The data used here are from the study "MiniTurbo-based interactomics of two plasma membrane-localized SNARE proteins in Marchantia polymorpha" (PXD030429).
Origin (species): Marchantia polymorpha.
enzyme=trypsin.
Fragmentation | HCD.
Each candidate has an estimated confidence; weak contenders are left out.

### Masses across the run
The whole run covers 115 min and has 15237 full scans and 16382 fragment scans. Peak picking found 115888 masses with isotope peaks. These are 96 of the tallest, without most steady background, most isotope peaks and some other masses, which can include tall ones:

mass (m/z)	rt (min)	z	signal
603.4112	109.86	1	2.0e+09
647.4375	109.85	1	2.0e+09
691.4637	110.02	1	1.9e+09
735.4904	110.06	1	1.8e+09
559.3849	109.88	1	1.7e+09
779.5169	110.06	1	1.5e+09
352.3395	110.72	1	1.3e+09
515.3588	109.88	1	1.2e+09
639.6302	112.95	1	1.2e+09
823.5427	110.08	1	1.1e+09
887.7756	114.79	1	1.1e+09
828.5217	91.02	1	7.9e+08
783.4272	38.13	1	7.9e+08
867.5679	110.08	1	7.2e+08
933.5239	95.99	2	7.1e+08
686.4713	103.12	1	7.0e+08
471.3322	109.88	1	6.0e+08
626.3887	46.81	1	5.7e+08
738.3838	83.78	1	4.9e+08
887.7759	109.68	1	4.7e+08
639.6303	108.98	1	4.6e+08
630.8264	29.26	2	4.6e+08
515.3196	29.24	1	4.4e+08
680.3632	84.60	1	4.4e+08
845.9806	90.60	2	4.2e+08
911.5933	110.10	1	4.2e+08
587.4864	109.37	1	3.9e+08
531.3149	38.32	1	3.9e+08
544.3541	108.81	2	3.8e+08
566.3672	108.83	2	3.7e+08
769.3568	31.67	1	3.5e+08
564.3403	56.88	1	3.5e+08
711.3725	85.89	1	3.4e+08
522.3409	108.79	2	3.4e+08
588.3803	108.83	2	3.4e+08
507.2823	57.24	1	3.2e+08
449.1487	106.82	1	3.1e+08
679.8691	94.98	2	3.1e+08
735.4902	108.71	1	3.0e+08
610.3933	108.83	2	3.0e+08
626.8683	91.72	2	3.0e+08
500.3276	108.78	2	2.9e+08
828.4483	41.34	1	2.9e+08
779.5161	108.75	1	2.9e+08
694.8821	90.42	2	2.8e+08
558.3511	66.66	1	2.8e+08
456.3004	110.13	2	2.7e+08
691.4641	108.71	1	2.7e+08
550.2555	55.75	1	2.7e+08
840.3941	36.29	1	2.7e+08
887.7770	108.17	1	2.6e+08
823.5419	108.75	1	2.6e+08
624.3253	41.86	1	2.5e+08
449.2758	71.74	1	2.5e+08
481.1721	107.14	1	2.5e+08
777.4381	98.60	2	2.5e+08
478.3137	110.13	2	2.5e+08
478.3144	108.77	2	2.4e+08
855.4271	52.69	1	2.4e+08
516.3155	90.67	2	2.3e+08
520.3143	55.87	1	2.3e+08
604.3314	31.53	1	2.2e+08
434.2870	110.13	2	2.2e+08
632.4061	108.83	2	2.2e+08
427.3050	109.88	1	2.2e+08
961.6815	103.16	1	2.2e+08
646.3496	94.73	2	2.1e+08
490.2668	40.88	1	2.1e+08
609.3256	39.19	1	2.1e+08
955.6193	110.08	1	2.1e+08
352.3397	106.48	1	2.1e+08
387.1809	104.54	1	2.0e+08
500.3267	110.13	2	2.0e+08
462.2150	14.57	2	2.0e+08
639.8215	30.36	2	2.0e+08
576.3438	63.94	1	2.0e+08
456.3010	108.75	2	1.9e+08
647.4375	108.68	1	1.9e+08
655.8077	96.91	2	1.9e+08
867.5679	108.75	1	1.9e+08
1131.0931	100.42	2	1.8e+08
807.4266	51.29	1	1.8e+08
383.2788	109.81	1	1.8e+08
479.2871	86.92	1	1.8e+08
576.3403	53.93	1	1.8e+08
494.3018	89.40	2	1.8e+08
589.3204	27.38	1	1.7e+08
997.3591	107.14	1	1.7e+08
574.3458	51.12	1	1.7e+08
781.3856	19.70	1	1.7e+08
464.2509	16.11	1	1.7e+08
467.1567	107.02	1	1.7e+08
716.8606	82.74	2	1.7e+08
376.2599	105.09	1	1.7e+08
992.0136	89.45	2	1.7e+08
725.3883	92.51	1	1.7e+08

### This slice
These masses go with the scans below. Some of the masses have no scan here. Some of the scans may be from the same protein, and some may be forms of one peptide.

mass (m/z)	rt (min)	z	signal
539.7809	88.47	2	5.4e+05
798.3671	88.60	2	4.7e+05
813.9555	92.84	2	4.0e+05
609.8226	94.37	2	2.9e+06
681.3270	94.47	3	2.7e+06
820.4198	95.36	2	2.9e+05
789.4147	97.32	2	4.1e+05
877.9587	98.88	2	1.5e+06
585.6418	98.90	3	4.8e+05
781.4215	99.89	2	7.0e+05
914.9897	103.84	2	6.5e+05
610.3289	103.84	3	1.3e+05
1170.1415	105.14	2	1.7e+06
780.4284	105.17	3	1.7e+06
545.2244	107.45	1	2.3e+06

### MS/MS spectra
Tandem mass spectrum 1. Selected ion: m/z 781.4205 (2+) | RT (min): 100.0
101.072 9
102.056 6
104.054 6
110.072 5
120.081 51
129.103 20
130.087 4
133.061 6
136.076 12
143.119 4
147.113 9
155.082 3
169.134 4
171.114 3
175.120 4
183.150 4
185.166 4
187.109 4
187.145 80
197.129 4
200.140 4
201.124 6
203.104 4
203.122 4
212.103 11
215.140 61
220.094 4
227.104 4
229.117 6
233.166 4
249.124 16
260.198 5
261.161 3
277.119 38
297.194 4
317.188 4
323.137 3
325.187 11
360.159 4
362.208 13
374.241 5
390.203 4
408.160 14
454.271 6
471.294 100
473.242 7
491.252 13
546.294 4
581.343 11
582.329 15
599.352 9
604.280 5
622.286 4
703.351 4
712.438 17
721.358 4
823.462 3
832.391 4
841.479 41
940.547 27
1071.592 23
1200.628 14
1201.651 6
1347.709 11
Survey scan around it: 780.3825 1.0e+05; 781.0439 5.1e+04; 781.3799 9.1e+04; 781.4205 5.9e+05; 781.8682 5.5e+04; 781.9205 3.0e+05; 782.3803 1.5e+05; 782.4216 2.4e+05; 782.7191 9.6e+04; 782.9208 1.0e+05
Best hit: TLFEMVELQPNLK (prob. 99%)
Source protein: Light-independent protochlorophyllide reductase iron-sulfur ATP-binding protein (chlL, A0A2Z6DTA4)
Ion assignments:
y1: 147.113
y2: 260.198
y3: 374.241
y4: 471.294
y5: 599.352
y6: 712.438
y7: 841.479
y8: 940.547
y9: 1071.592
y10: 1200.628
y11: 1347.709
b2: 215.140
b3: 362.208
b4: 491.252
b5: 622.286
b6: 721.358
y1-H2O: 129.103
y1-NH3: 130.087
y4-NH3: 454.271
y5-NH3: 582.329
y7-H2O: 823.462
b2-H2O: 197.129
b4-H2O: 473.242
b5-H2O: 604.280
b6-H2O: 703.351
b7-H2O: 832.391
a2: 187.145
internal-VE-CO: 201.124
internal-PN: 212.103
internal-VE: 229.117
internal-LF-CO: 233.166
internal-FE-CO: 249.124
internal-LF: 261.161
internal-FE: 277.119
internal-PNL: 325.187
internal-EMV: 360.159
internal-LFE: 390.203
internal-FEM: 408.160
Q immonium: 101.072
E immonium: 102.056
M immonium: 104.054
F immonium: 120.081

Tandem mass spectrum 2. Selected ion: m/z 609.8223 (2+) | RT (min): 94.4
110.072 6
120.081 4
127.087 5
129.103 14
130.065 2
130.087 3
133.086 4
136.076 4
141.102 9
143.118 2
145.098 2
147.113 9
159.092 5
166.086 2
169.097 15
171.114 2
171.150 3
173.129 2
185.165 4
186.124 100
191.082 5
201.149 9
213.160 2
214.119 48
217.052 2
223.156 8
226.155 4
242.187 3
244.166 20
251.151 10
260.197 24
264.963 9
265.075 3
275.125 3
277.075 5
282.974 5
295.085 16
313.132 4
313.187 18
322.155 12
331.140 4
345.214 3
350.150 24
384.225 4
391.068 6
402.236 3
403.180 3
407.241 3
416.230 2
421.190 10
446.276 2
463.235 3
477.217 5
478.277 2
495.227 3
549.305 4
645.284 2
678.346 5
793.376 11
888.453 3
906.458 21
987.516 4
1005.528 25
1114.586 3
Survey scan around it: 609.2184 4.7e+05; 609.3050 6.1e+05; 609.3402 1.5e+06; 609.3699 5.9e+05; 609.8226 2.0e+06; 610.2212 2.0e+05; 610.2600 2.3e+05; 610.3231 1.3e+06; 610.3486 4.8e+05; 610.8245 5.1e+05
Best hit: NVVLDEFGTPK (prob. 99%)
Source protein: RuBisCO large subunit-binding protein subunit alpha, chloroplastic (AXG93_509s1240, A0A176WBB0)
Ion assignments:
y1: 147.113
y2: 244.166
y3: 345.214
y4: 402.236
y5: 549.305
y6: 678.346
y7: 793.376
y8: 906.458
y9: 1005.528
b2: 214.119
b3: 313.187
y1-H2O: 129.103
y1-NH3: 130.087
y2-H2O: 226.155
y4-H2O: 384.225
y8-H2O: 888.453
y9-H2O: 987.516
a2: 186.124
internal-VL-CO: 185.165
internal-VL: 213.160
F immonium: 120.081

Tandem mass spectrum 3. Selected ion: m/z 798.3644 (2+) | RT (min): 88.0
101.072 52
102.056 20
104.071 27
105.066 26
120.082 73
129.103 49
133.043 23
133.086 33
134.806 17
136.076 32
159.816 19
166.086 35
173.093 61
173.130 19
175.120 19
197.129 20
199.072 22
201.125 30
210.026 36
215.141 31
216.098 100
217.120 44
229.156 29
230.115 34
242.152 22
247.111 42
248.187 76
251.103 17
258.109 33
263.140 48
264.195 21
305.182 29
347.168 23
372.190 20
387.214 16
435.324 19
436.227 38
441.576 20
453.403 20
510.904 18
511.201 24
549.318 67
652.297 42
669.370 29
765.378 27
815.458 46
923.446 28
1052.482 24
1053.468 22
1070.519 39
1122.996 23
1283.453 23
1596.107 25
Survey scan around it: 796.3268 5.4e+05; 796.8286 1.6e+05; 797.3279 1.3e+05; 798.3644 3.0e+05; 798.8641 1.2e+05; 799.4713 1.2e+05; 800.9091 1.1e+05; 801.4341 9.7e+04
Best hit: SQQEAESAISEMTGK (prob. 99%)
Source protein: RRM domain-containing protein (AXG93_2018s1210, A0A176WDG9)
Ion assignments:
y3: 305.182
y4: 436.227
y6: 652.297
y7: 765.378
y9: 923.446
y10: 1052.482
b2: 216.098
y1-H2O: 129.103
b2-NH3: 199.072
Q immonium: 101.072
E immonium: 102.056

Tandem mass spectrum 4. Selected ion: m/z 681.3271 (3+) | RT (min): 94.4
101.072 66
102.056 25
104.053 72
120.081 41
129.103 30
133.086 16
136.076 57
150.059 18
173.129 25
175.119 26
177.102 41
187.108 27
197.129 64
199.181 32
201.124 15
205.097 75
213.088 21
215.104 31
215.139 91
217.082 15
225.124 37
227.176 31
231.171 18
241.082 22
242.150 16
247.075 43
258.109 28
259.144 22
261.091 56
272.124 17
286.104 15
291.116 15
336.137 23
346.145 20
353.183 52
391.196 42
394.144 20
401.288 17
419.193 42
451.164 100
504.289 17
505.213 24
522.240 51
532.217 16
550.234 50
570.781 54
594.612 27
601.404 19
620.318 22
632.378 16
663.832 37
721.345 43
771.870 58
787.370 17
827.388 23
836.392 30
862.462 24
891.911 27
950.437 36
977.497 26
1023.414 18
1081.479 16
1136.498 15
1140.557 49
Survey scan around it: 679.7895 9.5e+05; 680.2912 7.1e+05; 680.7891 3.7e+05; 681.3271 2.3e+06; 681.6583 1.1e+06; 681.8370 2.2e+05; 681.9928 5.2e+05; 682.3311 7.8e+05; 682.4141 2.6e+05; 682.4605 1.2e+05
Best hit: ELQETDSVYDTEKLSER (prob. 99%)
Source protein: RuBisCO large subunit-binding protein subunit alpha, chloroplastic (AXG93_509s1240, A0A176WBB0)
Ion assignments:
y1: 175.119
y3: 391.196
y5: 632.378
y7: 862.462
y8: 977.497
y9: 1140.557
y9++: 570.781
y10++: 620.318
y11++: 663.832
y12++: 721.345
y13++: 771.870
y14++: 836.392
y14-H2O++: 827.388
y15-NH3++: 891.911
b2-H2O: 225.124
b3-H2O: 353.183
a1: 102.056
a2: 215.139
Q immonium: 101.072
Y immonium: 136.076

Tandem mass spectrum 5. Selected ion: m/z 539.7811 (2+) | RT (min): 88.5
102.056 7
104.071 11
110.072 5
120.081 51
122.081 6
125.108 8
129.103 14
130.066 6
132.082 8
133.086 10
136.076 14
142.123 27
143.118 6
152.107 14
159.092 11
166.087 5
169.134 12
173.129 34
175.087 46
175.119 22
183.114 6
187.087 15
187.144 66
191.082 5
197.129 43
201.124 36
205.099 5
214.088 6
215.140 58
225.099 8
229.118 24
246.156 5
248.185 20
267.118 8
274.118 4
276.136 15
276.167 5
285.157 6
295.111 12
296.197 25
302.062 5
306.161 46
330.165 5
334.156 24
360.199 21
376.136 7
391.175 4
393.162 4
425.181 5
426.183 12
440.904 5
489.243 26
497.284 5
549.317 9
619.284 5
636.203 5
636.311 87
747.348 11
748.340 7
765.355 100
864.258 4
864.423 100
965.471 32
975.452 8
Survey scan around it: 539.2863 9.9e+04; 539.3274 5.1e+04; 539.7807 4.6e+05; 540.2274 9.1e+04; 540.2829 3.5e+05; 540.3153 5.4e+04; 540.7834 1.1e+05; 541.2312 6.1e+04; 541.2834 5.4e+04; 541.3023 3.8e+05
Best hit: LTVEFENAR (prob. 99%)
Source protein: RuBisCO large subunit-binding protein subunit alpha, chloroplastic (AXG93_509s1240, A0A176WBB0)
Ion assignments:
y1: 175.119
y2: 246.156
y3: 360.199
y4: 489.243
y5: 636.311
y6: 765.355
y7: 864.423
y8: 965.471
b2: 215.140
y5-NH3: 619.284
y6-H2O: 747.348
b2-H2O: 197.129
b3-H2O: 296.197
a2: 187.144
internal-TV-CO: 173.129
internal-TV-H2O: 183.114
internal-TV: 201.124
internal-VE: 229.118
internal-TVE: 330.165
E immonium: 102.056
F immonium: 120.081

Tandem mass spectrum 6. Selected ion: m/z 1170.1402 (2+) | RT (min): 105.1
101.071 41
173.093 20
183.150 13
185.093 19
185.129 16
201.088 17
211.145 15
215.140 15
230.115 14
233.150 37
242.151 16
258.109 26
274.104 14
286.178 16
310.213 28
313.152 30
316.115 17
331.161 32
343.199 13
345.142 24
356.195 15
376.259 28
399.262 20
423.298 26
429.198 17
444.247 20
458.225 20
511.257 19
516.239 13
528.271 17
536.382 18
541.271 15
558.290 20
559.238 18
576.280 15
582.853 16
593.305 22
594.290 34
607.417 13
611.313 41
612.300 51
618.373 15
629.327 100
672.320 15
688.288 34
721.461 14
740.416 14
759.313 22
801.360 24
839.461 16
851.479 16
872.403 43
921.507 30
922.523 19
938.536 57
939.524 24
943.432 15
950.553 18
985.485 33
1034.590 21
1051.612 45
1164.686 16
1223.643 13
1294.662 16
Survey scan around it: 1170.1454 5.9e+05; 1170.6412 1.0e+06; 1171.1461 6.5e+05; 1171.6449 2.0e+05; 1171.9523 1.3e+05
Best hit: TTQLNAPLVIIAEDVSGEALATL (prob. 90%)
Source protein: RuBisCO large subunit-binding protein subunit alpha, chloroplastic (AXG93_509s1240, A0A176WBB0)
Ion assignments:
y2: 233.150
b3: 331.161
b4: 444.247
b5: 558.290
b6: 629.327
b8: 839.461
b9: 938.536
b10: 1051.612
b11: 1164.686
y2-H2O: 215.140
y3-H2O: 286.178
y4-H2O: 399.262
b2-H2O: 185.093
b3-H2O: 313.152
b6-H2O: 611.313
b6-NH3: 612.300
b9-NH3: 921.507
b10-NH3: 1034.590
internal-GEA: 258.109
internal-SGE: 274.104
internal-PLV: 310.213
internal-AED: 316.115
internal-TQL: 343.199
internal-SGEA: 345.142
internal-QLN: 356.195
internal-PLVI: 423.298
internal-IAED: 429.198
internal-PLVII: 536.382
internal-PLVIIA: 607.417
Q immonium: 101.071

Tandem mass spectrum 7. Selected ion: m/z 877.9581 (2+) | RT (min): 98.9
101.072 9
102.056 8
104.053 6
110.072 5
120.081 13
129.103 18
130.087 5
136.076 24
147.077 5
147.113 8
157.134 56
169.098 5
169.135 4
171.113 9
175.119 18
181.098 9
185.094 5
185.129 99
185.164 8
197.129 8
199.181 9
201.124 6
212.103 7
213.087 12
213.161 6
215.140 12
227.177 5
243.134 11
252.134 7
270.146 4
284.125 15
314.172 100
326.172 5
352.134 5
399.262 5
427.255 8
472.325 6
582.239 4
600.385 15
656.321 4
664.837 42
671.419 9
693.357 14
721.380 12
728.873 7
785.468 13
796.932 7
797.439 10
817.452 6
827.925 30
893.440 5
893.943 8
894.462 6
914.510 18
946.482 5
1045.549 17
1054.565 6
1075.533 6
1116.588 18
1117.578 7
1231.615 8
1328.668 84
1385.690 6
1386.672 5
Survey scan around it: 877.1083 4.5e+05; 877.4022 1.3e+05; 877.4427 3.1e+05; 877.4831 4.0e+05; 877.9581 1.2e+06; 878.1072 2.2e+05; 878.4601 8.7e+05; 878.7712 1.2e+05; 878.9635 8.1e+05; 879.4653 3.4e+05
Best hit: AIELPDAMENAGAALIR (prob. 99%)
Source protein: RuBisCO large subunit-binding protein subunit alpha, chloroplastic (AXG93_509s1240, A0A176WBB0)
Ion assignments:
y1: 175.119
y4: 472.325
y6: 600.385
y7: 671.419
y8: 785.468
y9: 914.510
y10: 1045.549
y11: 1116.588
y12: 1231.615
y13: 1328.668
y13++: 664.837
y14++: 721.380
b2: 185.129
b3: 314.172
b4: 427.255
y13-NH3++: 656.321
a2: 157.134
a4: 399.262
internal-PD-CO: 185.094
internal-LI-CO: 199.181
internal-PD: 213.087
internal-IE-CO: 215.140
internal-LI: 227.177
internal-IE: 243.134
internal-PDA: 284.125
internal-LPD: 326.172
E immonium: 102.056
M immonium: 104.053

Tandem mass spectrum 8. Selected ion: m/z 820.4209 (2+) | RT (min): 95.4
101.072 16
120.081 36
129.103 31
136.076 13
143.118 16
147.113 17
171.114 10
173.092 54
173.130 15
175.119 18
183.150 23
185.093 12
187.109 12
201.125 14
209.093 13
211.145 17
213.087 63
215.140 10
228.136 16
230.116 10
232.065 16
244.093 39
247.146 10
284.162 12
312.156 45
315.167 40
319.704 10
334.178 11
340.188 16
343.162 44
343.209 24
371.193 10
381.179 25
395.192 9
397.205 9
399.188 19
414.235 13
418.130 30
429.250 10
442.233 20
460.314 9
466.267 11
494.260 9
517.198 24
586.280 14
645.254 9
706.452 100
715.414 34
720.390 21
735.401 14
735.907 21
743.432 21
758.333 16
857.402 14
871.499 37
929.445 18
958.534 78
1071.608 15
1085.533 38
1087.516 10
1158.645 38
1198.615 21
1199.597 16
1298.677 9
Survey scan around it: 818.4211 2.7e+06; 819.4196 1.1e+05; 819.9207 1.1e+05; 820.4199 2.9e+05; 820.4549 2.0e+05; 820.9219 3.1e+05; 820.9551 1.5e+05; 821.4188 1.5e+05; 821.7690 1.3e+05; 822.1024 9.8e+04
Best hit: AGDVVLGVDGYQFTAK (prob. 90%)
Source protein: PDZ domain-containing protein (AXG93_1847s1530, A0A176VFF8)
Ion assignments:
y1: 147.113
y4: 466.267
y8: 929.445
y10: 1085.533
y11: 1198.615
b3: 244.093
b4: 343.162
b5: 442.233
y1-H2O: 129.103
y2-NH3: 201.125
a2: 101.072
a4: 315.167
a5: 414.235
internal-GDVV: 371.193
F immonium: 120.081
Y immonium: 136.076
Probably mixed in: GIPDVSISGVSATLPAR/2 at m/z 820.45, with b2 171.114, y1 175.119, y3 343.209, y7 715.414, y9 871.499, y10 958.534, y12 1158.645

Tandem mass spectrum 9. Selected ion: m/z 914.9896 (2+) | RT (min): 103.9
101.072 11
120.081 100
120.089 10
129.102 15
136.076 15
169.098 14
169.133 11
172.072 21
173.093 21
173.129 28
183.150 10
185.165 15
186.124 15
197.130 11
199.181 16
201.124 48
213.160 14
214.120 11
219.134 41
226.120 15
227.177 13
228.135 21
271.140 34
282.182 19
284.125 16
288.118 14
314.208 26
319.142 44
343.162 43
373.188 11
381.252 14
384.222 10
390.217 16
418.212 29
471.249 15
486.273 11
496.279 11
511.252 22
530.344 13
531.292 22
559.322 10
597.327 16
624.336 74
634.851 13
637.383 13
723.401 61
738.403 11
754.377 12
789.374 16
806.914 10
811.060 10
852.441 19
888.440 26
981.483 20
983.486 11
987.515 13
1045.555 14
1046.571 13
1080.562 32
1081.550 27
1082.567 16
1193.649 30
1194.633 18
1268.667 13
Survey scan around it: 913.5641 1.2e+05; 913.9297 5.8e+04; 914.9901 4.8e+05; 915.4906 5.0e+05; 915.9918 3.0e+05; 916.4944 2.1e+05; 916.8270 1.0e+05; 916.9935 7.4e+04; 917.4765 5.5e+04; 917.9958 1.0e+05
Best hit: AGVDPALVEEVIFGNVLS (prob. 99%)
Source protein: Uncharacterized protein (AXG93_2912s1090, A0A176WFX6)
Ion assignments:
y2: 219.134
b3: 228.135
b4: 343.162
b6: 511.252
b7: 624.336
b8: 723.401
b9: 852.441
b10: 981.483
b11: 1080.562
b12: 1193.649
y2-H2O: 201.124
y5-H2O: 471.249
a2: 101.072
internal-GNV: 271.140
internal-PAL: 282.182
internal-DPA: 284.125
internal-FGN: 319.142
internal-PALV: 381.252
internal-GNVL: 384.222
internal-FGNV: 418.212
F immonium: 120.081

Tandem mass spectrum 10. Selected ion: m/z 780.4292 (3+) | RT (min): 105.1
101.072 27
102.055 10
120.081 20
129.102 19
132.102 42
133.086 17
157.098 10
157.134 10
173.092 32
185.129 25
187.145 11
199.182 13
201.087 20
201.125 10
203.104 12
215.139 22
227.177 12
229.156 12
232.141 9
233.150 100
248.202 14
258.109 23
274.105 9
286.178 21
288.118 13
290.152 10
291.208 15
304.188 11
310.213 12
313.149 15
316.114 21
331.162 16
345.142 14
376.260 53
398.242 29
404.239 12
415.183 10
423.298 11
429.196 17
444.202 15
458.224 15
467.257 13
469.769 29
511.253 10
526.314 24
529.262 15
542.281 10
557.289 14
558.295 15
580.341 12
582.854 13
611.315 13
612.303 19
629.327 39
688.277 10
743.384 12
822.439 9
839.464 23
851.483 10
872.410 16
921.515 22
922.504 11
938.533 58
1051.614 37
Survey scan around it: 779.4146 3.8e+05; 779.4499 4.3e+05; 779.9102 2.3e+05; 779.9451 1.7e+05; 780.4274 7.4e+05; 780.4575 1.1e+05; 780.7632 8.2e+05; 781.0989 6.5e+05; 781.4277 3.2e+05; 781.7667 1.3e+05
The same neutral mass as scan 6, at another charge and at about the same time. Shared peaks include scan 6's b3, b5, b6, b8, b9, b10 and y2.
Best hit: TTQLNAPLVIIAEDVSGEALATL (prob. 90%)
Source protein: RuBisCO large subunit-binding protein subunit alpha, chloroplastic (AXG93_509s1240, A0A176WBB0)
Ion assignments:
y1: 132.102
y2: 233.150
y3: 304.188
b2: 203.104
b3: 331.162
b5: 558.295
b6: 629.327
b8: 839.464
b9: 938.533
b10: 1051.614
y2-H2O: 215.139
y3-H2O: 286.178
b3-H2O: 313.149
b6-H2O: 611.315
b6-NH3: 612.303
b8-NH3: 822.439
b9-NH3: 921.515
internal-GEA: 258.109
internal-SGE: 274.105
internal-PLV: 310.213
internal-AED: 316.114
internal-SGEA: 345.142
internal-AEDV: 415.183
internal-PLVI: 423.298
internal-IAED: 429.196
Q immonium: 101.072
E immonium: 102.055

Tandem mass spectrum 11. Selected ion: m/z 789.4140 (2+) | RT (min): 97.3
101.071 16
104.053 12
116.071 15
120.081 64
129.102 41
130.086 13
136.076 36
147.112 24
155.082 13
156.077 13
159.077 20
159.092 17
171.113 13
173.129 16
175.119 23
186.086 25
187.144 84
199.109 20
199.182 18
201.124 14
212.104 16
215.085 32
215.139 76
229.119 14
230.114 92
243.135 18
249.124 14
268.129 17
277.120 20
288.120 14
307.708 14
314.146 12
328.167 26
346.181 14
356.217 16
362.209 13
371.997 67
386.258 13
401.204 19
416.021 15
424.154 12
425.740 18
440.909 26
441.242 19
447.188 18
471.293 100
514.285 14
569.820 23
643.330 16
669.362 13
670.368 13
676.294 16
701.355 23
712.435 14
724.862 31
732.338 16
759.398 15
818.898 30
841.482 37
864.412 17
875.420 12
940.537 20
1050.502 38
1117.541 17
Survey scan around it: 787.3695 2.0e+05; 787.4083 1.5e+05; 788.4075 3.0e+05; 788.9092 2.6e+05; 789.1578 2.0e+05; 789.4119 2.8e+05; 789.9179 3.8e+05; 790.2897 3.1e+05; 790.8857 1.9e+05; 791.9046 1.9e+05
Against scan 1, the neutral mass is about 15.99 Da heavier. Recurring here: scan 1's b2, b3, y1, y4, y6, y7 and y8.
Best hit: TLFEM(ox)VELQPNLK (prob. 99%)
Source protein: Light-independent protochlorophyllide reductase iron-sulfur ATP-binding protein (chlL, A0A2Z6DTA4)
Ion assignments:
y1: 147.112
y4: 471.293
y6: 712.435
y7: 841.482
y8: 940.537
b2: 215.139
b3: 362.209
y1-H2O: 129.102
y1-NH3: 130.086
a2: 187.144
internal-FEM(ox): 424.154
Q immonium: 101.071
M immonium: 104.053
F immonium: 120.081

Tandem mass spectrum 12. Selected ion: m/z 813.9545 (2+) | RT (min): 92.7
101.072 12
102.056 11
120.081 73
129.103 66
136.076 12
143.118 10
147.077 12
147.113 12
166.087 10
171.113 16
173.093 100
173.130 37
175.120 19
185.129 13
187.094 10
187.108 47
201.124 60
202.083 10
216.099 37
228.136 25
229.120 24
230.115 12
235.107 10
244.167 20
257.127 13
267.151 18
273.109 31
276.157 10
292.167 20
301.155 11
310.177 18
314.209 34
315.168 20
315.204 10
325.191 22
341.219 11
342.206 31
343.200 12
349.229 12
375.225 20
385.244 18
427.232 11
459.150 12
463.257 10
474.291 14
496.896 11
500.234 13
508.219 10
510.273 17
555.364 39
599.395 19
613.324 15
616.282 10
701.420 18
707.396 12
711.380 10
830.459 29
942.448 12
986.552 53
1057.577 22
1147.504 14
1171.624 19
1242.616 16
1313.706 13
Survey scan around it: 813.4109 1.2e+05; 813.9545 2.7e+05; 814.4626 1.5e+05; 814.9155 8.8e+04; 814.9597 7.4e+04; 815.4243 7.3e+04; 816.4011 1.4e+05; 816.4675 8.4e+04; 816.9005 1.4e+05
Best hit: SLIAANAGVEGAVVVEK (prob. 99%)
Source protein: RuBisCO large subunit-binding protein subunit alpha, chloroplastic (AXG93_509s1240, A0A176WBB0)
Ion assignments:
y1: 147.113
y2: 276.157
y3: 375.225
y4: 474.291
y7: 701.420
y8: 830.459
y10: 986.552
y11: 1057.577
y12: 1171.624
y14: 1313.706
b2: 201.124
b3: 314.209
b4: 385.244
y1-H2O: 129.103
y13-NH3++: 613.324
a2: 173.130
internal-AGV: 228.136
internal-AAN: 257.127
E immonium: 102.056

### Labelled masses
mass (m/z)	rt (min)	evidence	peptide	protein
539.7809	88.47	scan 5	LTVEFENAR	RuBisCO large subunit-binding protein subunit alpha, chloroplastic (A0A176WBB0)
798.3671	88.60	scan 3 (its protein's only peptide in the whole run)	SQQEAESAISEMTGK	RRM domain-containing protein (A0A176WDG9) (rests on one peptide)
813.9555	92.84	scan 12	SLIAANAGVEGAVVVEK	RuBisCO large subunit-binding protein subunit alpha, chloroplastic (A0A176WBB0)
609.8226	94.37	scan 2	NVVLDEFGTPK	RuBisCO large subunit-binding protein subunit alpha, chloroplastic (A0A176WBB0)
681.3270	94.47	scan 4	ELQETDSVYDTEKLSER	RuBisCO large subunit-binding protein subunit alpha, chloroplastic (A0A176WBB0)
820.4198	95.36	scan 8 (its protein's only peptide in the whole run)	AGDVVLGVDGYQFTAK	PDZ domain-containing protein (A0A176VFF8) (rests on one peptide)
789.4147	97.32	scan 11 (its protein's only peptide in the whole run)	TLFEM(ox)VELQPNLK	chlL (rests on one peptide)
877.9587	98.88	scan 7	AIELPDAMENAGAALIR	RuBisCO large subunit-binding protein subunit alpha, chloroplastic (A0A176WBB0)
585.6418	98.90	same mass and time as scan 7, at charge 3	AIELPDAMENAGAALIR	RuBisCO large subunit-binding protein subunit alpha, chloroplastic (A0A176WBB0)
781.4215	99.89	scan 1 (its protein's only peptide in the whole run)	TLFEMVELQPNLK	chlL (rests on one peptide)
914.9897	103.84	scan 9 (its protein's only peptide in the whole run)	AGVDPALVEEVIFGNVLS	Uncharacterized protein (A0A176WFX6) (rests on one peptide)
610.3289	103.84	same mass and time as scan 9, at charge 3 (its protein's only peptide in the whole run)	AGVDPALVEEVIFGNVLS	Uncharacterized protein (A0A176WFX6) (rests on one peptide)
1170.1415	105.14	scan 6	TTQLNAPLVIIAEDVSGEALATL	RuBisCO large subunit-binding protein subunit alpha, chloroplastic (A0A176WBB0)
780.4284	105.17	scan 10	TTQLNAPLVIIAEDVSGEALATL	RuBisCO large subunit-binding protein subunit alpha, chloroplastic (A0A176WBB0)
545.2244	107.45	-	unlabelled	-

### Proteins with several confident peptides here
- Scans 2, 4, 5, 6, 7, 10 and 12: 6 peptides of RuBisCO large subunit-binding protein subunit alpha, chloroplastic (AXG93_509s1240, A0A176WBB0). These scans cover residues 101-111, 122-138, 274-282, 303-325, 415-431 and 517-533 of its 605 residues.